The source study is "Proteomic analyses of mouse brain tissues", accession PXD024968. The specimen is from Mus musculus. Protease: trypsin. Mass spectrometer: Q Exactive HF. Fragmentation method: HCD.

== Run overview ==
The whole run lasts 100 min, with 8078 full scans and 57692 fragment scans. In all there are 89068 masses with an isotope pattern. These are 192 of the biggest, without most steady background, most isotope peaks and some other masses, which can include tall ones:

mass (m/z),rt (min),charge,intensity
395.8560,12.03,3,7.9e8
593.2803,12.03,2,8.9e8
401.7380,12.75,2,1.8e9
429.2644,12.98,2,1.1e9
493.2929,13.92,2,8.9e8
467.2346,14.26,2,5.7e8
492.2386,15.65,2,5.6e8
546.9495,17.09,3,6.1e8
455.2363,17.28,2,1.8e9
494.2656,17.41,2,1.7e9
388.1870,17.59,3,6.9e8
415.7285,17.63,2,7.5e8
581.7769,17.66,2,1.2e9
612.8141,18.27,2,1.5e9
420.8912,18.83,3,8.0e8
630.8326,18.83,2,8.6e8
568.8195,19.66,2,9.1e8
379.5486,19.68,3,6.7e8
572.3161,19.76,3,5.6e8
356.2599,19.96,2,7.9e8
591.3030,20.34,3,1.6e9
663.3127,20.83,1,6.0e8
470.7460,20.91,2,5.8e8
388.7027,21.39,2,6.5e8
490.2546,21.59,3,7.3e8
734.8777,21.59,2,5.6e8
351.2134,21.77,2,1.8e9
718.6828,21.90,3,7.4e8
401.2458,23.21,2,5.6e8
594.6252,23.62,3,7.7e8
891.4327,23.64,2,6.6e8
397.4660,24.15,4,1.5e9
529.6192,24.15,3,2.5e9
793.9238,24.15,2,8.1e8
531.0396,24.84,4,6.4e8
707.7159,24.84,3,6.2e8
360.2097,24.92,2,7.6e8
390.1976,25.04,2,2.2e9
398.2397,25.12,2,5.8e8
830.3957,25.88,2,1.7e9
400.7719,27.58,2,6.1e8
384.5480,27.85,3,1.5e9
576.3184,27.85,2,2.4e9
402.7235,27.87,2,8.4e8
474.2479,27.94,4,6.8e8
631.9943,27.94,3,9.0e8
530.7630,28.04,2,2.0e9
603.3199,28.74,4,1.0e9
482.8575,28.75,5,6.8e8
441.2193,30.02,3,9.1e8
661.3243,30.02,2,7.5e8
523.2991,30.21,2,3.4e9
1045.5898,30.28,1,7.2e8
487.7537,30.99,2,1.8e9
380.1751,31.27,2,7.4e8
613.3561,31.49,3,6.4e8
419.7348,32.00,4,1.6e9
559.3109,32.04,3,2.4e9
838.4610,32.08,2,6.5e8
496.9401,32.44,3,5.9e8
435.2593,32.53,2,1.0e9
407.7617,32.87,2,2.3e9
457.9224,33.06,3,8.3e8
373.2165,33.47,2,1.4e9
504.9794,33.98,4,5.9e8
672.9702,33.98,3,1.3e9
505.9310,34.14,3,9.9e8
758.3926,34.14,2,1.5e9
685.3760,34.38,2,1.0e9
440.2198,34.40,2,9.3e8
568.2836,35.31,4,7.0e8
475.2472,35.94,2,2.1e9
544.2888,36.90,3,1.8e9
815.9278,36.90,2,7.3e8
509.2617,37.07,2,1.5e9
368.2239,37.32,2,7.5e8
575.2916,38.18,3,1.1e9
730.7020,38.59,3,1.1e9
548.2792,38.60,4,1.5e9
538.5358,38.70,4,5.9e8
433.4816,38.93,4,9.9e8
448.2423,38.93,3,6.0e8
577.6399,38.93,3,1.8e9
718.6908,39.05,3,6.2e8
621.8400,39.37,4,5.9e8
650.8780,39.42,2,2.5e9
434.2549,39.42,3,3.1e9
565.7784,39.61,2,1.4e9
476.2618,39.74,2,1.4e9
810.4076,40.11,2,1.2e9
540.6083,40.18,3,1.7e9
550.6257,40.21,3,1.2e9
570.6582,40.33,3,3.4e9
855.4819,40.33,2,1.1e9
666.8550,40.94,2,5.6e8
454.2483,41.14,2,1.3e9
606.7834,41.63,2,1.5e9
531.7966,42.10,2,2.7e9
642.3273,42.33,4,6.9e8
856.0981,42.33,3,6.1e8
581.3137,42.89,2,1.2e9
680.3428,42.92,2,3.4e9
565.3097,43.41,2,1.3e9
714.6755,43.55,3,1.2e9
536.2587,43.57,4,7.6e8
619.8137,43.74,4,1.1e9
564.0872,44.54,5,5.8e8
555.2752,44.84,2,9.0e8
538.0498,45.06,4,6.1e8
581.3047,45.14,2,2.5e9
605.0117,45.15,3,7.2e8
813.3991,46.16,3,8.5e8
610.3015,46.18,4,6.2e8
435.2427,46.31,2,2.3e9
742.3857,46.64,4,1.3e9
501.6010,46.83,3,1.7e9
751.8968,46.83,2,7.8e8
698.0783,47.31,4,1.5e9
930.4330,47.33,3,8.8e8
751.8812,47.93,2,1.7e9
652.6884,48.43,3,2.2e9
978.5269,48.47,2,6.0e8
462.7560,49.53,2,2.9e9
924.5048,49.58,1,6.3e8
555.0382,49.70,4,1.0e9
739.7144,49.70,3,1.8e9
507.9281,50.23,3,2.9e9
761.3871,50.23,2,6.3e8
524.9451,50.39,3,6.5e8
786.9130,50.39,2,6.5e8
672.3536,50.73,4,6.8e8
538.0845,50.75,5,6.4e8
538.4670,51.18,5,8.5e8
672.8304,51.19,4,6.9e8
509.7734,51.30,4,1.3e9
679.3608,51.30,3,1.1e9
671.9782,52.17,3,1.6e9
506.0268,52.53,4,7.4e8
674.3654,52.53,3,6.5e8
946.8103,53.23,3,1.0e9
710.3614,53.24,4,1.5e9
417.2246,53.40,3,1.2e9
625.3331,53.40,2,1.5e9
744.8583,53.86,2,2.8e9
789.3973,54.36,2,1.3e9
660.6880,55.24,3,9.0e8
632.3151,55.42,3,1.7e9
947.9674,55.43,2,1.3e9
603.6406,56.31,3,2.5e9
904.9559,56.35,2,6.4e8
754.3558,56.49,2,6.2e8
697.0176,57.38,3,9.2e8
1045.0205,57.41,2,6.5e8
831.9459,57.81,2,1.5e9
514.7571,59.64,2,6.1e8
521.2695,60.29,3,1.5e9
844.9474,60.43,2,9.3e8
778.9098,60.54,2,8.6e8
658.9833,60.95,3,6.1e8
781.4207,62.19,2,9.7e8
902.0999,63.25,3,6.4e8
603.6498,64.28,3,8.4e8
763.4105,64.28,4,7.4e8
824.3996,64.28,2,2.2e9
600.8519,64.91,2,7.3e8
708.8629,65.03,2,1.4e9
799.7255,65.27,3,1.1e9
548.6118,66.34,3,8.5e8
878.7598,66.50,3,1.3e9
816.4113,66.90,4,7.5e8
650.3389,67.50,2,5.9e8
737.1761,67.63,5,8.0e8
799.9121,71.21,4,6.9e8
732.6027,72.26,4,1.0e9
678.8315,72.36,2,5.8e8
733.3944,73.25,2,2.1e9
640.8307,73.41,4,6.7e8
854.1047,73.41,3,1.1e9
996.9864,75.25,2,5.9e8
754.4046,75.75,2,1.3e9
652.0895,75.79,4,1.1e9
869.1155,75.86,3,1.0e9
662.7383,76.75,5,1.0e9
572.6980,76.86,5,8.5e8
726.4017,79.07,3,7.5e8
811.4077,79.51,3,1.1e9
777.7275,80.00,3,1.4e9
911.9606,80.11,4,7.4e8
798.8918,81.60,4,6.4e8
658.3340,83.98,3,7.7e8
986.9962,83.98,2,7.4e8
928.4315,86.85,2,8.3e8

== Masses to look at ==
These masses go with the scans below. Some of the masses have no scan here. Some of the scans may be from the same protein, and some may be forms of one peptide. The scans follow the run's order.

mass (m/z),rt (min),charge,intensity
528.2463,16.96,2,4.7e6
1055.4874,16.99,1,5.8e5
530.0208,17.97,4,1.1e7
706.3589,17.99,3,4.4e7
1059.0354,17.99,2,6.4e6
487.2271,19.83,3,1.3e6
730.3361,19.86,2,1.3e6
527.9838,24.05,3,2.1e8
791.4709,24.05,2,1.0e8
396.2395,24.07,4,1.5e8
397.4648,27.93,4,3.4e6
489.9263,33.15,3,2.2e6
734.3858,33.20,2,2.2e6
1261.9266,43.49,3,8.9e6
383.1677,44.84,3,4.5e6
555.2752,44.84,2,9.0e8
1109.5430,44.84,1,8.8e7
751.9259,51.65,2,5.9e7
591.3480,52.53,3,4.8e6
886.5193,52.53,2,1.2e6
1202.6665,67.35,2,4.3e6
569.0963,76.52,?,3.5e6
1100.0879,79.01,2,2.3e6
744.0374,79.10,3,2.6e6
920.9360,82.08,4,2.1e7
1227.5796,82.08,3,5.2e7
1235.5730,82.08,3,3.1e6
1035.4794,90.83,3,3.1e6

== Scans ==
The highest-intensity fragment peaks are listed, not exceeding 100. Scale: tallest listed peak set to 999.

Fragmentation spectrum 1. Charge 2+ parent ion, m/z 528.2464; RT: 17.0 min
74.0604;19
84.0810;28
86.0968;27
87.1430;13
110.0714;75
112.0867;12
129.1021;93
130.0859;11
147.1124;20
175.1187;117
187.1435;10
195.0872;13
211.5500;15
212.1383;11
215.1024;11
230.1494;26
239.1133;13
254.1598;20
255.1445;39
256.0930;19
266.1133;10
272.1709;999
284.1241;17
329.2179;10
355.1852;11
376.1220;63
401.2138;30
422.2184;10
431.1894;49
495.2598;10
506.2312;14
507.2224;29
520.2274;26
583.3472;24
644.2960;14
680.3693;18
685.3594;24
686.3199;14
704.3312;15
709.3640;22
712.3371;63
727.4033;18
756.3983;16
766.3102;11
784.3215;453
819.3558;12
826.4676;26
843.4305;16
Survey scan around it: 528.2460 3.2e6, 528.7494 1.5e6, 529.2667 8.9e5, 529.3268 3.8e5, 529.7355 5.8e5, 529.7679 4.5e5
Matched peaks: {"175.1187": "y(1)", "272.1709": "y(2)", "680.3693": "y(6)", "239.1133": "b(2)", "376.1220": "b(3)", "784.3215": "b(7)", "254.1598": "y(2)-H2O", "255.1445": "y(2)-NH3", "766.3102": "b(7)-H2O", "431.1894": "int D[Cation:Na]PVP", "74.0604": "immonium T", "110.0714": "immonium H", "112.0867": "immonium R-NH3"}
Suggested sequence: HTDPVPDPR with a sodium ion in place of a proton (+21.982 Da) (unlocalised) [85%]
From: Sarcoplasmic/endoplasmic reticulum calcium ATPase 1 (Atp2a1, Q8R429) (or a close relative)

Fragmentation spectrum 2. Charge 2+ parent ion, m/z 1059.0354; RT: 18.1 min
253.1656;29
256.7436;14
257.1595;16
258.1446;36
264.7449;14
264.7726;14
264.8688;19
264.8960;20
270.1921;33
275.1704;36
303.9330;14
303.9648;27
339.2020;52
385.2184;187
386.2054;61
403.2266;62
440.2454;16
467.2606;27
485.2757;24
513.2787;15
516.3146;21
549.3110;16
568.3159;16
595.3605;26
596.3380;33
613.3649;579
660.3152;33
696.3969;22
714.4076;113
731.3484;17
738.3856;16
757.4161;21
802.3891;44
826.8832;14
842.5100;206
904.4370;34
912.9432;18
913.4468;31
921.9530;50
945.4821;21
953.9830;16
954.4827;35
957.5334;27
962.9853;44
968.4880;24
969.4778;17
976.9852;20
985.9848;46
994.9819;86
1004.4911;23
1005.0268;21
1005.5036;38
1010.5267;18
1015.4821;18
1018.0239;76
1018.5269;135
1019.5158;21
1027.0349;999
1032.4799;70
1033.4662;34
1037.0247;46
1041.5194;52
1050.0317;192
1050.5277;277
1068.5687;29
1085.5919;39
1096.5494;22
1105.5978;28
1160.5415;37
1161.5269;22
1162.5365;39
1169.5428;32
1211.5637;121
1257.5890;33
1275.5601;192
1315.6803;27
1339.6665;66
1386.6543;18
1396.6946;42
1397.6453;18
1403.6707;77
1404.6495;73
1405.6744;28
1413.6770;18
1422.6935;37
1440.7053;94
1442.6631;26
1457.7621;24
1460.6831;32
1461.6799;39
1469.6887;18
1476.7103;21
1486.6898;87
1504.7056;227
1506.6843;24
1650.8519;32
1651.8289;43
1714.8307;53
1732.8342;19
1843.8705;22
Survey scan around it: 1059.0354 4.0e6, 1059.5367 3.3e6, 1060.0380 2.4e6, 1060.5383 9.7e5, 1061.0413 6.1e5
Matched peaks: {"275.1704": "y(2)", "403.2266": "y(3)", "516.3146": "y(4)", "613.3649": "y(5)", "714.4076": "y(6)", "842.5100": "y(7)", "957.5334": "y(8)", "1085.5919": "y(9)", "1315.6803": "y(11)", "1457.7621": "y(13)", "1732.8342": "y(15)", "270.1921": "b(2)", "385.2184": "b(3)", "513.2787": "b(4)", "660.3152": "b(5)", "731.3484": "b(6)", "802.3891": "b(7)", "1032.4799": "b(9)", "1160.5415": "b(10)", "1275.5601": "b(11)", "1403.6707": "b(12)", "1504.7056": "b(13)", "1714.8307": "b(15)", "921.9530": "b(16) 2+", "985.9848": "b(17) 2+", "257.1595": "y(2)-H2O", "258.1446": "y(2)-NH3", "386.2054": "y(3)-NH3", "596.3380": "y(5)-NH3", "696.3969": "y(6)-H2O", "1068.5687": "y(9)-NH3", "253.1656": "b(2)-NH3", "738.3856": "b(7)-CH4SO", "1211.5637": "b(11)-CH4SO", "1339.6665": "b(12)-CH4SO", "1440.7053": "b(13)-CH4SO", "1486.6898": "b(13)-H2O", "1650.8519": "b(15)-CH4SO", "912.9432": "b(16)-H2O 2+", "913.4468": "b(16)-NH3 2+", "976.9852": "b(17)-H2O 2+", "1476.7103": "a(13)", "1027.0349": "p-CH4SO 2+", "1050.0317": "p-H2O 2+", "1050.5277": "p-NH3 2+", "339.2020": "int PLQ", "467.2606": "int PLQQ"}
Suggested sequence: IRDQM[Oxidation]AATEQDKTPLQQK [99%]
From: Sarcoplasmic/endoplasmic reticulum calcium ATPase 1 (Atp2a1, Q8R429)

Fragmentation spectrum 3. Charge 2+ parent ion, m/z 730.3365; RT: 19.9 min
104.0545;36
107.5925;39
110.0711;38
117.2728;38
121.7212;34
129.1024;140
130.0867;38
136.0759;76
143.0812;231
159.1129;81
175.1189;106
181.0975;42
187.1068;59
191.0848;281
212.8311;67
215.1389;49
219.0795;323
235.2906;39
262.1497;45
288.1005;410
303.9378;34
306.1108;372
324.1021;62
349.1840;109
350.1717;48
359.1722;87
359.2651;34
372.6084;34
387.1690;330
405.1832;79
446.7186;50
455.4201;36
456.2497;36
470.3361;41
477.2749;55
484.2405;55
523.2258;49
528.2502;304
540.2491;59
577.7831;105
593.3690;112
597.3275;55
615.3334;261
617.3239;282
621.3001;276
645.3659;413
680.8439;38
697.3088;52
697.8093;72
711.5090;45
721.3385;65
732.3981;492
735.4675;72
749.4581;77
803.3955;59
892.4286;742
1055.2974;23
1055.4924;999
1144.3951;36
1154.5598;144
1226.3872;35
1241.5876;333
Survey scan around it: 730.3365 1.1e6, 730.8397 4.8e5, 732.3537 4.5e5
Matched peaks: {"175.1189": "y(1)", "262.1497": "y(2)", "349.1840": "y(3)", "477.2749": "y(4)", "645.3659": "y(6)", "732.3981": "y(7)", "892.4286": "y(8)", "446.7186": "y(8) 2+", "1055.4924": "y(9)", "528.2502": "y(9) 2+", "1154.5598": "y(10)", "577.7831": "y(10) 2+", "1241.5876": "y(11)", "621.3001": "y(11) 2+", "219.0795": "b(2)", "306.1108": "b(3)", "405.1832": "b(4)", "288.1005": "b(3)-H2O", "387.1690": "b(4)-H2O", "191.0848": "a(2)", "159.1129": "int SV-CO", "187.1068": "int SV", "324.1021": "int YC[Carbamidomethyl]", "350.1717": "int SVY", "104.0545": "immonium M", "136.0759": "immonium Y"}
Suggested sequence: SMSVYC[Carbamidomethyl]SPAKSSR [99%]
From: Sarcoplasmic/endoplasmic reticulum calcium ATPase 1 (Atp2a1, Q8R429)

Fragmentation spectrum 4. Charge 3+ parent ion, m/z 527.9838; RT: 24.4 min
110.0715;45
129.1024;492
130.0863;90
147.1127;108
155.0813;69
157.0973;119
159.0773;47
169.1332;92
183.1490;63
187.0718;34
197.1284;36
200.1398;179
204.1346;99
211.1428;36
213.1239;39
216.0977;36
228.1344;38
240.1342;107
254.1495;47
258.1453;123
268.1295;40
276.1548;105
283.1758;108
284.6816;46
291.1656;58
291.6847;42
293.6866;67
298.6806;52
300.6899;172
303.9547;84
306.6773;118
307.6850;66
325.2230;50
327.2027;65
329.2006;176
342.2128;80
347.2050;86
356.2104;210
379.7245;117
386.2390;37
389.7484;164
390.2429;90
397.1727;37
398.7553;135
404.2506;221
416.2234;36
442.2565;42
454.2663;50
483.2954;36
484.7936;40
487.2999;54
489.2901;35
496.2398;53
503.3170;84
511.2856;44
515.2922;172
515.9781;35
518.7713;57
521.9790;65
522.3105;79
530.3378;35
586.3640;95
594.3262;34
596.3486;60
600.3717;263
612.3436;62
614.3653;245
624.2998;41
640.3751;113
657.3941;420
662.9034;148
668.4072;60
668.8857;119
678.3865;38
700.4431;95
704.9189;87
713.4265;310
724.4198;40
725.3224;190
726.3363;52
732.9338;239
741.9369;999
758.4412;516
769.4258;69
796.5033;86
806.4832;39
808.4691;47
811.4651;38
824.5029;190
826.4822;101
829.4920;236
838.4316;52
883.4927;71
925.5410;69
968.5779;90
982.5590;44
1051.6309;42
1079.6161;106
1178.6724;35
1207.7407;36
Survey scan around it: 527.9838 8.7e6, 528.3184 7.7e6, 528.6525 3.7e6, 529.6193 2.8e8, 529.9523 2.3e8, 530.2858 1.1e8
Matched peaks: {"147.1127": "y(1)", "276.1548": "y(2)", "404.2506": "y(3)", "503.3170": "y(4)", "600.3717": "y(5)", "300.6899": "y(5) 2+", "657.3941": "y(6)", "329.2006": "y(6) 2+", "758.4412": "y(7)", "379.7245": "y(7) 2+", "968.5779": "y(9)", "484.7936": "y(9) 2+", "662.9034": "y(12) 2+", "713.4265": "y(13) 2+", "741.9369": "y(14) 2+", "157.0973": "b(2)", "258.1453": "b(3)", "515.2922": "b(5)", "614.3653": "b(6)", "307.6850": "b(6) 2+", "356.2104": "b(7) 2+", "824.5029": "b(8)", "925.5410": "b(9)", "982.5590": "b(10)", "1079.6161": "b(11)", "130.0863": "y(1)-NH3", "386.2390": "y(3)-H2O", "291.6847": "y(5)-H2O 2+", "704.9189": "y(13)-NH3 2+", "732.9338": "y(14)-H2O 2+", "240.1342": "b(3)-H2O", "596.3486": "b(6)-H2O", "298.6806": "b(6)-H2O 2+", "347.2050": "b(7)-H2O 2+", "806.4832": "b(8)-H2O", "129.1024": "a(2)", "487.2999": "a(5)", "586.3640": "a(6)", "796.5033": "a(8)", "1051.6309": "a(11)", "521.9790": "p-H2O 3+", "522.3105": "p-NH3 3+", "155.0813": "int GP", "159.0773": "int GT", "169.1332": "int VP-CO", "183.1490": "int PL-CO", "197.1284": "int VP", "211.1428": "int PL", "254.1495": "int GPV", "325.2230": "int PVK", "416.2234": "int GTTR", "454.2663": "int PVKE"}
Suggested sequence: VGTTRVPLTGPVKEK [99%]
From: Sarcoplasmic/endoplasmic reticulum calcium ATPase 1 (Atp2a1, Q8R429)

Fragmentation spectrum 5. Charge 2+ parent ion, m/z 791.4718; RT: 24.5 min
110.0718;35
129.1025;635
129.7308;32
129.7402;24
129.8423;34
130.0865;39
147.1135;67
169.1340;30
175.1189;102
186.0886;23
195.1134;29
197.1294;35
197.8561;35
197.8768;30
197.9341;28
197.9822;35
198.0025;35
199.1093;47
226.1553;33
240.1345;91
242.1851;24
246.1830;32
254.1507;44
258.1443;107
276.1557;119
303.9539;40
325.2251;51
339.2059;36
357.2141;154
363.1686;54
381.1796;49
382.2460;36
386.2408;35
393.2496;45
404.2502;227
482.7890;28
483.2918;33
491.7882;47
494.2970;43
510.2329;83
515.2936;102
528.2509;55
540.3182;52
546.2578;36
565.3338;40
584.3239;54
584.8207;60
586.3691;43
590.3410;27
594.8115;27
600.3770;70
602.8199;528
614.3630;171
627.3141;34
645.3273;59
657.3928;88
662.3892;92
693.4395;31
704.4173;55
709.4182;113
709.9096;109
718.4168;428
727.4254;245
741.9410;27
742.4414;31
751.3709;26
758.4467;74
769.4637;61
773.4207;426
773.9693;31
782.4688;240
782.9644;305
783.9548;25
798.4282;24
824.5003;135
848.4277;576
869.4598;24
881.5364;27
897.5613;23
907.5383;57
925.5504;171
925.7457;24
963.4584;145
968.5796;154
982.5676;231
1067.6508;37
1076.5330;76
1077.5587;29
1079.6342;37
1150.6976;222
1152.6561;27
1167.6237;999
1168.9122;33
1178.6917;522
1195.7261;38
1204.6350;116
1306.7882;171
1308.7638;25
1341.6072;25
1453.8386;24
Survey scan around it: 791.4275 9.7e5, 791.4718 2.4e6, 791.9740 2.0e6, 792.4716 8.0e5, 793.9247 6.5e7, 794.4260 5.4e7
Same neutral mass as scan 4, at another charge and at about the same time. The peaks in common include that scan's y(1), y(2), y(3), y(5), y(6), y(7), y(9) and y(14) 2+.
Matched peaks: {"147.1135": "y(1)", "276.1557": "y(2)", "404.2502": "y(3)", "600.3770": "y(5)", "657.3928": "y(6)", "758.4467": "y(7)", "968.5796": "y(9)", "1067.6508": "y(10)", "741.9410": "y(14) 2+", "258.1443": "b(3)", "515.2936": "b(5)", "614.3630": "b(6)", "824.5003": "b(8)", "925.5504": "b(9)", "982.5676": "b(10)", "491.7882": "b(10) 2+", "1079.6342": "b(11)", "540.3182": "b(11) 2+", "1178.6917": "b(12)", "1306.7882": "b(13)", "718.4168": "b(14) 2+", "130.0865": "y(1)-NH3", "386.2408": "y(3)-H2O", "704.4173": "y(13)-H2O 2+", "240.1345": "b(3)-H2O", "907.5383": "b(9)-H2O", "482.7890": "b(10)-H2O 2+", "709.4182": "b(14)-H2O 2+", "709.9096": "b(14)-NH3 2+", "129.1025": "a(2)", "586.3691": "a(6)", "1150.6976": "a(12)", "782.4688": "p-H2O 2+", "782.9644": "p-NH3 2+", "169.1340": "int VP-CO", "197.1294": "int VP", "254.1507": "int GPV", "325.2251": "int PVK", "339.2059": "int VKE-H2O", "357.2141": "int VKE", "382.2460": "int GPVK", "565.3338": "int PLTGPV", "483.2918": "b(10)-H2O 2+ iso1", "742.4414": "y(14) 2+ iso1"}
Suggested sequence: VGTTRVPLTGPVKEK [99%]
From: Sarcoplasmic/endoplasmic reticulum calcium ATPase 1 (Atp2a1, Q8R429)

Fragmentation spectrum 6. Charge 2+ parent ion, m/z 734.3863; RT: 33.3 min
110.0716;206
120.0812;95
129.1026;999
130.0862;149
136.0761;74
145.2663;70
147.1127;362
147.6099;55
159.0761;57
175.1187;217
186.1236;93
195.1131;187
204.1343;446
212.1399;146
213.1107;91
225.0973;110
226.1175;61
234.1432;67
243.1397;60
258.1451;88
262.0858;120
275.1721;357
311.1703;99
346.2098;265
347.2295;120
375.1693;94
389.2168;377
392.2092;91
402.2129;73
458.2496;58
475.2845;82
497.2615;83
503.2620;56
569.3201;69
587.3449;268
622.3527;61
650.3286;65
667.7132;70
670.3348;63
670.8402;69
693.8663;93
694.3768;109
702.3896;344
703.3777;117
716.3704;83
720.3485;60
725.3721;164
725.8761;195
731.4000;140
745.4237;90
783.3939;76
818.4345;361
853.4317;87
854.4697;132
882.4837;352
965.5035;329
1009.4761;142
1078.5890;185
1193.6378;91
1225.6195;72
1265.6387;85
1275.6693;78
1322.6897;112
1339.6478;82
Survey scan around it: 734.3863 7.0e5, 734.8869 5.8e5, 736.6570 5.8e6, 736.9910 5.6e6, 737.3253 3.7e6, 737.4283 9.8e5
Matched peaks: {"147.1127": "y(1)", "204.1343": "y(2)", "275.1721": "y(3)", "346.2098": "y(4)", "731.4000": "y(8)", "818.4345": "y(9)", "965.5035": "y(10)", "1078.5890": "y(11)", "1225.6195": "y(12)", "1339.6478": "y(13)", "670.3348": "y(13) 2+", "503.2620": "b(4)", "650.3286": "b(5)", "1009.4761": "b(9)", "129.1026": "y(1)-H2O", "130.0862": "y(1)-NH3", "186.1236": "y(2)-H2O", "258.1451": "y(3)-NH3", "1275.6693": "y(13)-CH4SO", "226.1175": "b(2)-NH3", "725.3721": "p-H2O 2+", "725.8761": "p-NH3 2+", "375.1693": "int NM[Oxidation]L", "120.0812": "immonium F", "670.8402": "y(13) 2+ iso1"}
Suggested sequence: KNM[Oxidation]LFSGTNIAAGK [99%]
From: Sarcoplasmic/endoplasmic reticulum calcium ATPase 1 (Atp2a1, Q8R429) (or a close relative)

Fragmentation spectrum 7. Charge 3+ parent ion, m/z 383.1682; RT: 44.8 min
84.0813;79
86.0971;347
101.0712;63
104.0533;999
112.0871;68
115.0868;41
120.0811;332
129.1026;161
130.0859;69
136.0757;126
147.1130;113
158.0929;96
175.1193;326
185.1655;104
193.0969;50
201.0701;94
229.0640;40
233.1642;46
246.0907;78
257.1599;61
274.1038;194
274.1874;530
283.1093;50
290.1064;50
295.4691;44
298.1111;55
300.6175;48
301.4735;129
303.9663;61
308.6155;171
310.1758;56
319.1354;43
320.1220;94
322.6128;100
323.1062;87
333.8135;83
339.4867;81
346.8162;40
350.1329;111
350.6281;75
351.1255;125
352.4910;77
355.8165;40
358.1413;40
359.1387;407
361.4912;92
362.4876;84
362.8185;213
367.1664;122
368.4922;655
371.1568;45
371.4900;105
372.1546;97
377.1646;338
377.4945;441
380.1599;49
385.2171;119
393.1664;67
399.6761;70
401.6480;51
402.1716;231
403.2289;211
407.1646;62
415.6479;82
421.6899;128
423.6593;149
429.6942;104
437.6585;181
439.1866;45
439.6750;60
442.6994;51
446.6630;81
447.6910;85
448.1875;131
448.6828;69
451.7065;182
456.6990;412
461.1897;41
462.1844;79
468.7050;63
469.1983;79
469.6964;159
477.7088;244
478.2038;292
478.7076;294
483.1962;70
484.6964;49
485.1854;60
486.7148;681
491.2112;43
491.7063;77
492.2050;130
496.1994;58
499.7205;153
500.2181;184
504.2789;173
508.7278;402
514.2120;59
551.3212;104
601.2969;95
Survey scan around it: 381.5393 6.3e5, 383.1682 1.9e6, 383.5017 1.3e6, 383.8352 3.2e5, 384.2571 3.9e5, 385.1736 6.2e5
Matched peaks: no assignments
Suggested sequence: unidentified

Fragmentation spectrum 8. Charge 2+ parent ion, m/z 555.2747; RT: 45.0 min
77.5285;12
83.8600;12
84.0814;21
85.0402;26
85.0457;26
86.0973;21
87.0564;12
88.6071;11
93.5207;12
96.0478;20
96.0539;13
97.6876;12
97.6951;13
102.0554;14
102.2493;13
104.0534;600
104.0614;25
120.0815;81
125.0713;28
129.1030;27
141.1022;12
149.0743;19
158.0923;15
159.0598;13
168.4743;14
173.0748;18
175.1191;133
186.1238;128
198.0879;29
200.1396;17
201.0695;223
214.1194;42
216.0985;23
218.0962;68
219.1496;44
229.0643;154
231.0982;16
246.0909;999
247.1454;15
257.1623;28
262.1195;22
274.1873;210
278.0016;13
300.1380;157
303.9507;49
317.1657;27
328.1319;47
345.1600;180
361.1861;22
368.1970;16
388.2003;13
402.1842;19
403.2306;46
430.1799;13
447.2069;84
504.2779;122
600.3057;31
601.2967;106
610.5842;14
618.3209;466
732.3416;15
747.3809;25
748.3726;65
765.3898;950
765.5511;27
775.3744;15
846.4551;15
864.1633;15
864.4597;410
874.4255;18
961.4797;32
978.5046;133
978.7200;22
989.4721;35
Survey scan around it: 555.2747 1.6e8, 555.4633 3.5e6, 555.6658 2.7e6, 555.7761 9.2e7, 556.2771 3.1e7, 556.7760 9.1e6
Matched peaks: {"175.1191": "y(1)", "274.1873": "y(2)", "403.2306": "y(3)", "504.2779": "y(4)", "618.3209": "y(5)", "765.3898": "y(6)", "864.4597": "y(7)", "978.5046": "y(8)", "246.0909": "b(2)", "345.1600": "b(3)", "158.0923": "y(1)-NH3", "257.1623": "y(2)-NH3", "600.3057": "y(5)-H2O", "601.2967": "y(5)-NH3", "747.3809": "y(6)-H2O", "846.4551": "y(7)-H2O", "961.4797": "y(8)-NH3", "229.0643": "b(2)-NH3", "328.1319": "b(3)-NH3", "218.0962": "a(2)", "317.1657": "a(3)", "186.1238": "int NV-CO", "198.0879": "int NT-H2O", "214.1194": "int NV", "216.0985": "int NT", "219.1496": "int VF-CO", "231.0982": "int TE", "247.1454": "int VF", "262.1195": "int FN", "361.1861": "int NVF", "87.0564": "immonium N", "102.0554": "immonium E", "104.0534": "immonium M", "120.0815": "immonium F"}
Suggested sequence: MNVFNTEVR [99%]
From: Sarcoplasmic/endoplasmic reticulum calcium ATPase 1 (Atp2a1, Q8R429)

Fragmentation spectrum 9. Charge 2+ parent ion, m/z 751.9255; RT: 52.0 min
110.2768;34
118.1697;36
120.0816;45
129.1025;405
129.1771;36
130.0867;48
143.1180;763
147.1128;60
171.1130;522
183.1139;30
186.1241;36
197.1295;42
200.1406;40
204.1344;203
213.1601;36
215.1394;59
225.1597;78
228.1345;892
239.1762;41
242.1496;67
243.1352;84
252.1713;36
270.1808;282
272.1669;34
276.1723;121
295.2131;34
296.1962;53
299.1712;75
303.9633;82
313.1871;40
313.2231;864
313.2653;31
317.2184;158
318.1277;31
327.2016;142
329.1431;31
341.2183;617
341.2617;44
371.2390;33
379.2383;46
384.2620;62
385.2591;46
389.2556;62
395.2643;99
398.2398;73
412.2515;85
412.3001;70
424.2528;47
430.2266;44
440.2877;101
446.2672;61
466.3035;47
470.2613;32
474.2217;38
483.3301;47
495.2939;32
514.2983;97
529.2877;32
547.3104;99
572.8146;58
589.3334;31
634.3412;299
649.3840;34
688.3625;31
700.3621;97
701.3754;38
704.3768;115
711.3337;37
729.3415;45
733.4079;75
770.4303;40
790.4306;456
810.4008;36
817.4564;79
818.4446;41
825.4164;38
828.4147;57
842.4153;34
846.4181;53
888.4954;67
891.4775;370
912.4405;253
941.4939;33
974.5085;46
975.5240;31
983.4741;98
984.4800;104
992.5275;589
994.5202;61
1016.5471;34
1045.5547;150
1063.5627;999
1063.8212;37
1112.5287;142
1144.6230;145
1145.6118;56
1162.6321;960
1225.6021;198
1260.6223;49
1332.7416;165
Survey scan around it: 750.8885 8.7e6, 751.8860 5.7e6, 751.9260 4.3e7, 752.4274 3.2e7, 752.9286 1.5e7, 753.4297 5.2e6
Matched peaks: {"147.1128": "y(1)", "204.1344": "y(2)", "317.2184": "y(3)", "547.3104": "y(5)", "634.3412": "y(6)", "733.4079": "y(7)", "790.4306": "y(8)", "891.4775": "y(9)", "992.5275": "y(10)", "1063.5627": "y(11)", "1162.6321": "y(12)", "1332.7416": "y(14)", "171.1130": "b(2)", "228.1345": "b(3)", "341.2183": "b(4)", "440.2877": "b(5)", "129.1025": "y(1)-H2O", "130.0867": "y(1)-NH3", "186.1241": "y(2)-H2O", "974.5085": "y(10)-H2O", "1045.5547": "y(11)-H2O", "1144.6230": "y(12)-H2O", "1145.6118": "y(12)-NH3", "572.8146": "y(12)-H2O 2+", "143.1180": "a(2)", "200.1406": "a(3)", "313.2231": "a(4)", "213.1601": "int IV", "215.1394": "int EI-CO", "243.1352": "int EI", "270.1808": "int VGI", "318.1277": "int STE"}
Suggested sequence: AVGIVATTGVSTEIGK [99%]
From: Sarcoplasmic/endoplasmic reticulum calcium ATPase 1 (Atp2a1, Q8R429)

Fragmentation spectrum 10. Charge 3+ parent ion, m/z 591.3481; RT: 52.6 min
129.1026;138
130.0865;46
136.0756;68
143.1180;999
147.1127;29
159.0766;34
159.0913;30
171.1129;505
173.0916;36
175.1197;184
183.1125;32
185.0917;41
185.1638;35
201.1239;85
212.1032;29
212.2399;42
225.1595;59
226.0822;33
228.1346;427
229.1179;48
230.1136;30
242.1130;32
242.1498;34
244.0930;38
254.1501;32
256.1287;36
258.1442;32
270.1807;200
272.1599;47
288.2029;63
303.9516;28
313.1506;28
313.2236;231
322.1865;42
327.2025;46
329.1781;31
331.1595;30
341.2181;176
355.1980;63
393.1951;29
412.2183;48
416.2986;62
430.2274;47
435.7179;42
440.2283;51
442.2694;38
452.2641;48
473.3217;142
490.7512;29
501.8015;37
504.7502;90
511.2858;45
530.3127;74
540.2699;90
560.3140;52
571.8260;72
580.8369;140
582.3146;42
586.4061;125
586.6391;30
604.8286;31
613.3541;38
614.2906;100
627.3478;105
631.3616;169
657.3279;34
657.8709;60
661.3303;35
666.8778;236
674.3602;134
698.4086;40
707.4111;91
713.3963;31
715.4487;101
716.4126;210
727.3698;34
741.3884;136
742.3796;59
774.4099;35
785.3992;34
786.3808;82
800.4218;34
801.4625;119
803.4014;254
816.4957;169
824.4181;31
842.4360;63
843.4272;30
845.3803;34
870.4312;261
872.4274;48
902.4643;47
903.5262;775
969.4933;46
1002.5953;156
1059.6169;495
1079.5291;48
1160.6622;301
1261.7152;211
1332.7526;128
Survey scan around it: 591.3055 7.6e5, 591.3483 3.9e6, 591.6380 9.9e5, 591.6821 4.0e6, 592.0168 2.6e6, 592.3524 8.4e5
Against scan 9, the neutral mass is about 269.19 Da heavier. The peaks in common include scan 9's b(2), b(3) and b(4). Shifted by that mass: that scan's y(1) to 416.2986 (y(3) here), y(2) to 473.3217 (y(4) here), y(3) to 586.4061 (y(5) here), y(5) to 816.4957 (y(7) here), y(6) to 903.5262 (y(8) here).
Matched peaks: {"175.1197": "y(1)", "288.2029": "y(2)", "416.2986": "y(3)", "473.3217": "y(4)", "586.4061": "y(5)", "715.4487": "y(6)", "816.4957": "y(7)", "903.5262": "y(8)", "452.2641": "y(8) 2+", "1002.5953": "y(9)", "501.8015": "y(9) 2+", "1059.6169": "y(10)", "530.3127": "y(10) 2+", "1160.6622": "y(11)", "580.8369": "y(11) 2+", "1261.7152": "y(12)", "631.3616": "y(12) 2+", "1332.7526": "y(13)", "666.8778": "y(13) 2+", "716.4126": "y(14) 2+", "801.4625": "y(16) 2+", "171.1129": "b(2)", "228.1346": "b(3)", "341.2181": "b(4)", "571.8260": "y(11)-H2O 2+", "657.8709": "y(13)-H2O 2+", "707.4111": "y(14)-H2O 2+", "143.1180": "a(2)", "313.2236": "a(4)", "159.0766": "int TG", "173.0916": "int AT", "254.1501": "int VAT-H2O", "258.1442": "int TGV", "270.1807": "int VGI", "272.1599": "int VAT", "331.1595": "int ATTG"}
Suggested sequence: AVGIVATTGVSTEIGKIR [99%]
From: Sarcoplasmic/endoplasmic reticulum calcium ATPase 1 (Atp2a1, Q8R429)
Likely also present: VRELENEVENEQKR [z=3] - y(4) 560.3140, b(5) 627.3478, y(5) 674.3602, b(6) 741.3884, y(6) 803.4014, b(7) 870.4312, y(7) 902.4643

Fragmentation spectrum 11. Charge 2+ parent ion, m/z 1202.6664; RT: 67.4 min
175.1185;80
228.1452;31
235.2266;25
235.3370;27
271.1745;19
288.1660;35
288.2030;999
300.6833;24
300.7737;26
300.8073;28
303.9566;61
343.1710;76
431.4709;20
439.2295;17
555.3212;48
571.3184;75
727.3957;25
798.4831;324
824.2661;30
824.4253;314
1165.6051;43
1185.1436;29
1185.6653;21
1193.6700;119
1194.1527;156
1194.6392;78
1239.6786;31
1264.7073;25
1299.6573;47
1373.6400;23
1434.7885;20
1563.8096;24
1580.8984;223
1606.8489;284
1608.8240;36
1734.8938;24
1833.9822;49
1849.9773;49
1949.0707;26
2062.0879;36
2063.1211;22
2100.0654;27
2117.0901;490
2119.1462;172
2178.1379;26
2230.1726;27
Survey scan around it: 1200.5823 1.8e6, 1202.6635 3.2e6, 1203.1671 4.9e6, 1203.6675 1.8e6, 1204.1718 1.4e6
Matched peaks: {"175.1185": "y(1)", "288.2030": "y(2)", "571.3184": "y(5)", "798.4831": "y(7)", "1580.8984": "y(15)", "1849.9773": "y(18)", "1949.0707": "y(19)", "228.1452": "b(2)", "343.1710": "b(3)", "555.3212": "b(5)", "824.4253": "b(8)", "1165.6051": "b(11)", "1264.7073": "b(12)", "1434.7885": "b(14)", "1606.8489": "b(16)", "1833.9822": "b(18)", "2117.0901": "b(21)", "2230.1726": "b(22)", "271.1745": "y(2)-NH3", "439.2295": "b(4)-NH3", "2100.0654": "b(21)-NH3", "1193.6700": "p-H2O 2+", "1194.1527": "p-NH3 2+"}
Suggested sequence: ARDIVPGDIVEVAVGDKVPADIR [50%] / ARDIVPGDIVEVAVGDKVPADLR [50%]
Mass alone cannot separate the I and L versions.
From: Sarcoplasmic/endoplasmic reticulum calcium ATPase 1 (Atp2a1, Q8R429) (or a close relative)

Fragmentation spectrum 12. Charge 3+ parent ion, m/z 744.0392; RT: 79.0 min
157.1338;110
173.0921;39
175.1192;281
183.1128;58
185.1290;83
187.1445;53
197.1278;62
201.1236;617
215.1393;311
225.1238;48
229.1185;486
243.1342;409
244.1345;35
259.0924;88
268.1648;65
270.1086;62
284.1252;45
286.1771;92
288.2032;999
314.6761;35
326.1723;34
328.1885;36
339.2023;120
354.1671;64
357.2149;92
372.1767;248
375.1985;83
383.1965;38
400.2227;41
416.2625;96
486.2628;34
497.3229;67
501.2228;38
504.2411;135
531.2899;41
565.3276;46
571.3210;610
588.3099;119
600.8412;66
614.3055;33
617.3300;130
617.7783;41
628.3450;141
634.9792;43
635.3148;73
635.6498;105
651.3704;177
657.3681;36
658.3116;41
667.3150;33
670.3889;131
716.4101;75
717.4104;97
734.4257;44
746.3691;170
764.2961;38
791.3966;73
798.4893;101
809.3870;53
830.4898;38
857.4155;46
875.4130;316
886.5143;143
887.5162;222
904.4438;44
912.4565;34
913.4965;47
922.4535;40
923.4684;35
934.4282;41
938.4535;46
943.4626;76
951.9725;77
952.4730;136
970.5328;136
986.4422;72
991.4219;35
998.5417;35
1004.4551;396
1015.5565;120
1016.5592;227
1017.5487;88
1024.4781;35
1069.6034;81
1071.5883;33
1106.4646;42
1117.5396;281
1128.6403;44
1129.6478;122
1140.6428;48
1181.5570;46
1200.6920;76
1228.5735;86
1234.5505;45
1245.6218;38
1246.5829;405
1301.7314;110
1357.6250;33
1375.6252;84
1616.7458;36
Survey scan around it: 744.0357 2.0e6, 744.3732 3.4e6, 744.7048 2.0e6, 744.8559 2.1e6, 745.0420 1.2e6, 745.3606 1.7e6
Matched peaks: {"175.1192": "y(1)", "288.2032": "y(2)", "571.3210": "y(5)", "670.3889": "y(6)", "798.4893": "y(7)", "970.5328": "y(9)", "1069.6034": "y(10)", "1140.6428": "y(11)", "634.9792": "y(18) 3+", "229.1185": "b(2)", "328.1885": "b(3)", "201.1236": "a(2)", "268.1648": "int VPA", "284.1252": "int PAD", "383.1965": "int VPAD", "400.2227": "int VGDK", "635.3148": "y(18) 3+ iso1", "635.6498": "y(18) 3+ iso2"}
Suggested sequence: DIVPGDIVEVAVGDKVPADIR with an iron(III) ion in place of three protons (+52.911 Da) (unlocalised) [70%] / DIVPGDIVEVAVGDKVPADLR with an iron(III) ion in place of three protons (+52.911 Da); the site is not settled [15%]
Mass alone cannot separate the I and L versions.
From: Sarcoplasmic/endoplasmic reticulum calcium ATPase 1 (Atp2a1, Q8R429) (or a close relative)

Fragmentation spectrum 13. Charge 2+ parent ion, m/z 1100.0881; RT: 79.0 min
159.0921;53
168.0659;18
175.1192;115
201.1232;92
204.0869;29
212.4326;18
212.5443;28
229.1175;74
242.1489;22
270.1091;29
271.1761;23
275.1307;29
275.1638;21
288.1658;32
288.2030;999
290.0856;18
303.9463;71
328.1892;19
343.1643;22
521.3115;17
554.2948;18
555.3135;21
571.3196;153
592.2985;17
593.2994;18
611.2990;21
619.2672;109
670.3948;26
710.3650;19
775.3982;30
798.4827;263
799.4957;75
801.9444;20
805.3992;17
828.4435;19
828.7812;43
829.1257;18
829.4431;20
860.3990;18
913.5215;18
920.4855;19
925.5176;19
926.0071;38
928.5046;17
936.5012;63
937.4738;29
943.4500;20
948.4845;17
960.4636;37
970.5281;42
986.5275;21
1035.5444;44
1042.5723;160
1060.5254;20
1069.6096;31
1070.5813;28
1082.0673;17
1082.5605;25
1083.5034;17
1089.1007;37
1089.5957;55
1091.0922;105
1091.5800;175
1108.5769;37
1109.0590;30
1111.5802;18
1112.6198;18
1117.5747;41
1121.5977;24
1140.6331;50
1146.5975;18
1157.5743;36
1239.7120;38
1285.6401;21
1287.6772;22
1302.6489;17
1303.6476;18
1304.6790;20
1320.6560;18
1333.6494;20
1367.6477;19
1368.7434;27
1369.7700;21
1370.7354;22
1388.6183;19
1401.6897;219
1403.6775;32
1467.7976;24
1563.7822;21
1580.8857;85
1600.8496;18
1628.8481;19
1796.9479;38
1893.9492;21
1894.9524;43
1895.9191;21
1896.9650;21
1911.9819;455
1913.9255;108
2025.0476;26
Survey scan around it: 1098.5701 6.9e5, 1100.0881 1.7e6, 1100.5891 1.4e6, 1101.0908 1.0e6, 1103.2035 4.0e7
Matched peaks: {"175.1192": "y(1)", "288.2030": "y(2)", "571.3196": "y(5)", "670.3948": "y(6)", "798.4827": "y(7)", "913.5215": "y(8)", "970.5281": "y(9)", "1069.6096": "y(10)", "1140.6331": "y(11)", "1239.7120": "y(12)", "1368.7434": "y(13)", "1467.7976": "y(14)", "1580.8857": "y(15)", "936.5012": "y(18) 2+", "1042.5723": "y(20) 2+", "229.1175": "b(2)", "328.1892": "b(3)", "619.2672": "b(6)", "960.4636": "b(9)", "1401.6897": "b(14)", "1628.8481": "b(16)", "1796.9479": "b(18)", "1911.9819": "b(19)", "2025.0476": "b(20)", "271.1761": "y(2)-NH3", "554.2948": "y(5)-NH3", "1893.9492": "b(19)-H2O", "1894.9524": "b(19)-NH3", "201.1232": "a(2)", "1600.8496": "a(16)", "1091.0922": "p-H2O 2+", "1091.5800": "p-NH3 2+"}
Suggested sequence: DIVPGDIVEVAVGDKVPADIR, carrying a sodium ion in place of a proton (+21.982 Da) at an undetermined site [70%] / DIVPGDIVEVAVGDKVPADLR with a sodium ion in place of a proton (+21.982 Da); the site is not settled [15%]
Mass alone cannot separate the I and L versions.
From: Sarcoplasmic/endoplasmic reticulum calcium ATPase 1 (Atp2a1, Q8R429) (or a close relative)

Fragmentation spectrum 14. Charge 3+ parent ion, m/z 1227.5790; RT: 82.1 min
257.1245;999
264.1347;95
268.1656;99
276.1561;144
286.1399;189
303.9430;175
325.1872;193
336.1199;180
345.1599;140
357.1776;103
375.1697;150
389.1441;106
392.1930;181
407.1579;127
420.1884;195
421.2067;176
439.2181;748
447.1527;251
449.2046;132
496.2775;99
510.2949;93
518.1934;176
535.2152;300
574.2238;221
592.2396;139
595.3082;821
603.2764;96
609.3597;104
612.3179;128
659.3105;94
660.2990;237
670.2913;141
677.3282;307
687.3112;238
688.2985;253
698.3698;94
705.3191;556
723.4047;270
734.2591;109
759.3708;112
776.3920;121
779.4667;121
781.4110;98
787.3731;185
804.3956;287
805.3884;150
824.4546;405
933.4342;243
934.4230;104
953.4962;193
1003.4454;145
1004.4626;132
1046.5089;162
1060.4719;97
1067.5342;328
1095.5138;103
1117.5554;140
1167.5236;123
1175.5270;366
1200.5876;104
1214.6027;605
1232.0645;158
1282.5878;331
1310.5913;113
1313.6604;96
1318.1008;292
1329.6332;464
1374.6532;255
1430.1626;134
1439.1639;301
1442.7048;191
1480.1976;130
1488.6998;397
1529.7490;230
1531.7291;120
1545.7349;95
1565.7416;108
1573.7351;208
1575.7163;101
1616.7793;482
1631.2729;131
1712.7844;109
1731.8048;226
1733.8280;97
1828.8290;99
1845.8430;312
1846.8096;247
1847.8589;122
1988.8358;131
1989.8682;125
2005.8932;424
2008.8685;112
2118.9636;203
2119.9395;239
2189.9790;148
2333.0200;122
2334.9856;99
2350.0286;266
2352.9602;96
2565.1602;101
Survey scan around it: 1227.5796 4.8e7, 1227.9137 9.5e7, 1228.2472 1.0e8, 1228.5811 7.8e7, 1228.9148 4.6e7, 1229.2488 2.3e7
Matched peaks: {"276.1561": "y(2)", "439.2181": "y(3)", "595.3082": "y(5)", "723.4047": "y(6)", "824.4546": "y(7)", "953.4962": "y(8)", "1067.5342": "y(9)", "1214.6027": "y(10)", "1329.6332": "y(11)", "1442.7048": "y(12)", "1529.7490": "y(13)", "1616.7793": "y(14)", "1731.8048": "y(15)", "1845.8430": "y(16)", "2005.8932": "y(17)", "1003.4454": "y(17) 2+", "2118.9636": "y(18)", "2189.9790": "y(19)", "1095.5138": "y(19) 2+", "2350.0286": "y(20)", "1175.5270": "y(20) 2+", "1232.0645": "y(21) 2+", "1282.5878": "y(22) 2+", "1318.1008": "y(23) 2+", "1374.6532": "y(24) 2+", "1439.1639": "y(25) 2+", "1488.6998": "y(26) 2+", "1573.7351": "y(28) 2+", "1631.2729": "y(29) 2+", "1712.7844": "y(30) 2+", "257.1245": "b(3)", "420.1884": "b(4)", "535.2152": "b(5)", "592.2396": "b(6)", "705.3191": "b(7)", "804.3956": "b(8)", "933.4342": "b(9)", "1046.5089": "b(10)", "1117.5554": "b(11)", "421.2067": "y(3)-H2O", "1828.8290": "y(16)-NH3", "1988.8358": "y(17)-NH3", "2333.0200": "y(20)-NH3", "1430.1626": "y(25)-H2O 2+", "1480.1976": "y(26)-NH3 2+", "518.1934": "b(5)-NH3", "574.2238": "b(6)-H2O", "687.3112": "b(7)-H2O", "688.2985": "b(7)-NH3", "787.3731": "b(8)-NH3", "1200.5876": "b(12)-H2O", "1313.6604": "b(13)-H2O", "1545.7349": "b(15)-NH3", "392.1930": "a(4)", "677.3282": "a(7)", "776.3920": "a(8)", "286.1399": "int DGL", "336.1199": "int YDG", "345.1599": "int IC[Carbamidomethyl]A", "375.1697": "int TIC[Carbamidomethyl]", "407.1579": "int QYD", "449.2046": "int YDGL"}
Suggested sequence: AGQYDGLVELATIC[Carbamidomethyl]ALC[Carbamidomethyl]NDSSLDFNETKGVYEK [99%]
From: Sarcoplasmic/endoplasmic reticulum calcium ATPase 1 (Atp2a1, Q8R429)

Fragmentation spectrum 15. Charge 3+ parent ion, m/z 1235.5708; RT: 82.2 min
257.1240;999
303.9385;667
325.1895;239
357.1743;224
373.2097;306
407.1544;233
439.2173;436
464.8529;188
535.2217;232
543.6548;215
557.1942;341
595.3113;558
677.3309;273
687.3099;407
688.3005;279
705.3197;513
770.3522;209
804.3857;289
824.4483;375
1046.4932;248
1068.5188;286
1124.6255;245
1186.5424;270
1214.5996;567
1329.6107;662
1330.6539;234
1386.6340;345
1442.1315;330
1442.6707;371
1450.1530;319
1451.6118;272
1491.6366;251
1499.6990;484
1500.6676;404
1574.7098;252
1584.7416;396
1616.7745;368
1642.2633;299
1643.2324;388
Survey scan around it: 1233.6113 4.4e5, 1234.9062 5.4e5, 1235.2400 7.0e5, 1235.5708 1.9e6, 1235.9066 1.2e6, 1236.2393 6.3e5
Matched peaks: {"439.2173": "y(3)", "595.3113": "y(5)", "824.4483": "y(7)", "1214.5996": "y(10)", "1329.6107": "y(11)", "1616.7745": "y(14)", "1386.6340": "y(24) 2+", "1500.6676": "y(26) 2+", "1643.2324": "y(29) 2+", "257.1240": "b(3)", "535.2217": "b(5)", "705.3197": "b(7)", "804.3857": "b(8)", "1442.1315": "y(25)-H2O 2+", "687.3099": "b(7)-H2O", "688.3005": "b(7)-NH3", "407.1544": "int QYD"}
Suggested sequence: AGQYDGLVELATIC[Carbamidomethyl]ALC[Carbamidomethyl]NDSSLDFNETKGVYEK and an aluminium ion in place of three protons (+23.958 Da), position not fixed by the fragments [40%]
From: Sarcoplasmic/endoplasmic reticulum calcium ATPase 1 (Atp2a1, Q8R429), if the peptide is right

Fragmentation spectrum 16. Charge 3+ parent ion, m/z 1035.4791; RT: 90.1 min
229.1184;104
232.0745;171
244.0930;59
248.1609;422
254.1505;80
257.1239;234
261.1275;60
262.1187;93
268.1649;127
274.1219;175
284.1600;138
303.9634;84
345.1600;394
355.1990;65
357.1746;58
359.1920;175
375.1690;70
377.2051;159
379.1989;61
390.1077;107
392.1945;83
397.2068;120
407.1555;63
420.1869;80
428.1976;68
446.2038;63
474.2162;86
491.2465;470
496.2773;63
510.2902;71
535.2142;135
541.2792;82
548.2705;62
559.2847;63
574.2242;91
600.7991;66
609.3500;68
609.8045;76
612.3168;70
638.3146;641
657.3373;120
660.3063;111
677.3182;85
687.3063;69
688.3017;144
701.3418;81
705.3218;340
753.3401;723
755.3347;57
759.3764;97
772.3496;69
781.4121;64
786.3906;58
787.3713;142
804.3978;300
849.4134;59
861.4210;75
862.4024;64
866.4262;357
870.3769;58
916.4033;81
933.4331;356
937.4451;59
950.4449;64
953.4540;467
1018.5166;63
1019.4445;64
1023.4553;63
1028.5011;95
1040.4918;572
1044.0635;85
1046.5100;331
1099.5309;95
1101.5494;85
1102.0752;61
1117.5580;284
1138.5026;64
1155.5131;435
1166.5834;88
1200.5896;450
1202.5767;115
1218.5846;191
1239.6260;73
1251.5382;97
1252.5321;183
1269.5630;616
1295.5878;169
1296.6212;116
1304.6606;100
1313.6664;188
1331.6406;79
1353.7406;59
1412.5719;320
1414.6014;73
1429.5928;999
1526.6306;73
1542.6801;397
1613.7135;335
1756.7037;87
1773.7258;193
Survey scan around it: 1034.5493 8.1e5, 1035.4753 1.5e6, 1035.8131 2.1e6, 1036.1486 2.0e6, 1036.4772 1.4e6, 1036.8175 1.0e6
Against scan 14, this peptide measures about 576.30 Da lighter. Shared peaks include scan 14's b(3), b(4), b(5), b(7), b(8), b(9), b(10) and b(11). Shifted by that mass: that scan's y(7) to 248.1609 (y(2) here), y(8) to 377.2051 (y(3) here), y(9) to 491.2465 (y(4) here), y(10) to 638.3146 (y(5) here), y(11) to 753.3401 (y(6) here).
Matched peaks: {"248.1609": "y(2)", "377.2051": "y(3)", "491.2465": "y(4)", "638.3146": "y(5)", "753.3401": "y(6)", "866.4262": "y(7)", "953.4540": "y(8)", "1040.4918": "y(9)", "1155.5131": "y(10)", "1269.5630": "y(11)", "1429.5928": "y(12)", "1542.6801": "y(13)", "1613.7135": "y(14)", "1773.7258": "y(15)", "257.1239": "b(3)", "420.1869": "b(4)", "535.2142": "b(5)", "705.3218": "b(7)", "804.3978": "b(8)", "933.4331": "b(9)", "1046.5100": "b(10)", "1117.5580": "b(11)", "1218.5846": "b(12)", "359.1920": "y(3)-H2O", "474.2162": "y(4)-NH3", "849.4134": "y(7)-NH3", "1023.4553": "y(9)-NH3", "1138.5026": "y(10)-NH3", "1251.5382": "y(11)-H2O", "1252.5321": "y(11)-NH3", "1412.5719": "y(12)-NH3", "1756.7037": "y(15)-NH3", "574.2242": "b(6)-H2O", "687.3063": "b(7)-H2O", "688.3017": "b(7)-NH3", "786.3906": "b(8)-H2O", "787.3713": "b(8)-NH3", "916.4033": "b(9)-NH3", "1028.5011": "b(10)-H2O", "1099.5309": "b(11)-H2O", "1200.5896": "b(12)-H2O", "1313.6664": "b(13)-H2O", "392.1945": "a(4)", "1018.5166": "a(10)", "229.1184": "int VE", "232.0745": "int C[Carbamidomethyl]A", "244.0930": "int NE", "262.1187": "int FN", "274.1219": "int IC[Carbamidomethyl]", "345.1600": "int IC[Carbamidomethyl]A", "375.1690": "int TIC[Carbamidomethyl]", "390.1077": "int C[Carbamidomethyl]ND", "407.1555": "int QYD", "446.2038": "int ATIC[Carbamidomethyl]"}
Suggested sequence: AGQYDGLVELATIC[Carbamidomethyl]ALC[Carbamidomethyl]NDSSLDFNETK [99%]
From: Sarcoplasmic/endoplasmic reticulum calcium ATPase 1 (Atp2a1, Q8R429)

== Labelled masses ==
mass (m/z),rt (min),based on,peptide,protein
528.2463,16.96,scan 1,"HTDPVPDPR, carrying a sodium ion in place of a proton (+21.982 Da) at an undetermined site",Atp2a1 (or a close relative)
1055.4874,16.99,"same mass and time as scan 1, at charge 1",HTDPVPDPR with a sodium ion in place of a proton (+21.982 Da); the site is not settled,Atp2a1 (or a close relative)
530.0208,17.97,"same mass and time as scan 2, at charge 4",IRDQM[Oxidation]AATEQDKTPLQQK,Atp2a1
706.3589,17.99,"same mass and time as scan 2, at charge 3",IRDQM[Oxidation]AATEQDKTPLQQK,Atp2a1
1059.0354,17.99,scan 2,IRDQM[Oxidation]AATEQDKTPLQQK,Atp2a1
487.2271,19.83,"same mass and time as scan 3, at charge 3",SMSVYC[Carbamidomethyl]SPAKSSR,Atp2a1
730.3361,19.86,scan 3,SMSVYC[Carbamidomethyl]SPAKSSR,Atp2a1
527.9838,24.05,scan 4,VGTTRVPLTGPVKEK,Atp2a1
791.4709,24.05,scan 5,VGTTRVPLTGPVKEK,Atp2a1
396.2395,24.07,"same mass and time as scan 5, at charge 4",VGTTRVPLTGPVKEK,Atp2a1
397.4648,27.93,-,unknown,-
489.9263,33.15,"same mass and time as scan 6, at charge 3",KNM[Oxidation]LFSGTNIAAGK,Atp2a1 (or a close relative)
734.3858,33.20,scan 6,KNM[Oxidation]LFSGTNIAAGK,Atp2a1 (or a close relative)
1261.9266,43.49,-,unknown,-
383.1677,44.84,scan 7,unknown,-
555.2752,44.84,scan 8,MNVFNTEVR,Atp2a1
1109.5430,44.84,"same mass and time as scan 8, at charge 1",MNVFNTEVR,Atp2a1
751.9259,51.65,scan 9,AVGIVATTGVSTEIGK,Atp2a1
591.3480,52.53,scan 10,AVGIVATTGVSTEIGKIR,Atp2a1
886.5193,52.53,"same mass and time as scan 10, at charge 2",AVGIVATTGVSTEIGKIR,Atp2a1
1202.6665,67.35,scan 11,ARDIVPGDIVEVAVGDKVPADIR (I or L uncertain),Atp2a1 (or a close relative)
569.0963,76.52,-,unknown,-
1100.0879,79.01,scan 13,"DIVPGDIVEVAVGDKVPADIR and a sodium ion in place of a proton (+21.982 Da), position not fixed by the fragments (I or L uncertain)",Atp2a1 (or a close relative)
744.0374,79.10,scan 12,DIVPGDIVEVAVGDKVPADIR with an iron(III) ion in place of three protons (+52.911 Da); the site is not settled (I or L uncertain),Atp2a1 (or a close relative)
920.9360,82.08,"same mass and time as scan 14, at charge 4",AGQYDGLVELATIC[Carbamidomethyl]ALC[Carbamidomethyl]NDSSLDFNETKGVYEK,Atp2a1
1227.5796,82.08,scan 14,AGQYDGLVELATIC[Carbamidomethyl]ALC[Carbamidomethyl]NDSSLDFNETKGVYEK,Atp2a1
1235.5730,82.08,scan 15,"AGQYDGLVELATIC[Carbamidomethyl]ALC[Carbamidomethyl]NDSSLDFNETKGVYEK and an aluminium ion in place of three protons (+23.958 Da), position not fixed by the fragments (only a guess)","Atp2a1, if the peptide is right"
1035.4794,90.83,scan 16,AGQYDGLVELATIC[Carbamidomethyl]ALC[Carbamidomethyl]NDSSLDFNETK,Atp2a1

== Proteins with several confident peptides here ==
- Scans 1, 2, 3, 4, 5, 6, 8, 9, 10, 11, 12, 13, 14 and 16: 12 peptides of Sarcoplasmic/endoplasmic reticulum calcium ATPase 1 (Atp2a1, Q8R429). These scans cover residues 142-164, 190-198, 205-252, 404-436, 452-460, 493-505 and 530-544 of its 994 residues. 4 of the peptides could also come from a close relative. Scan 15 may belong here too.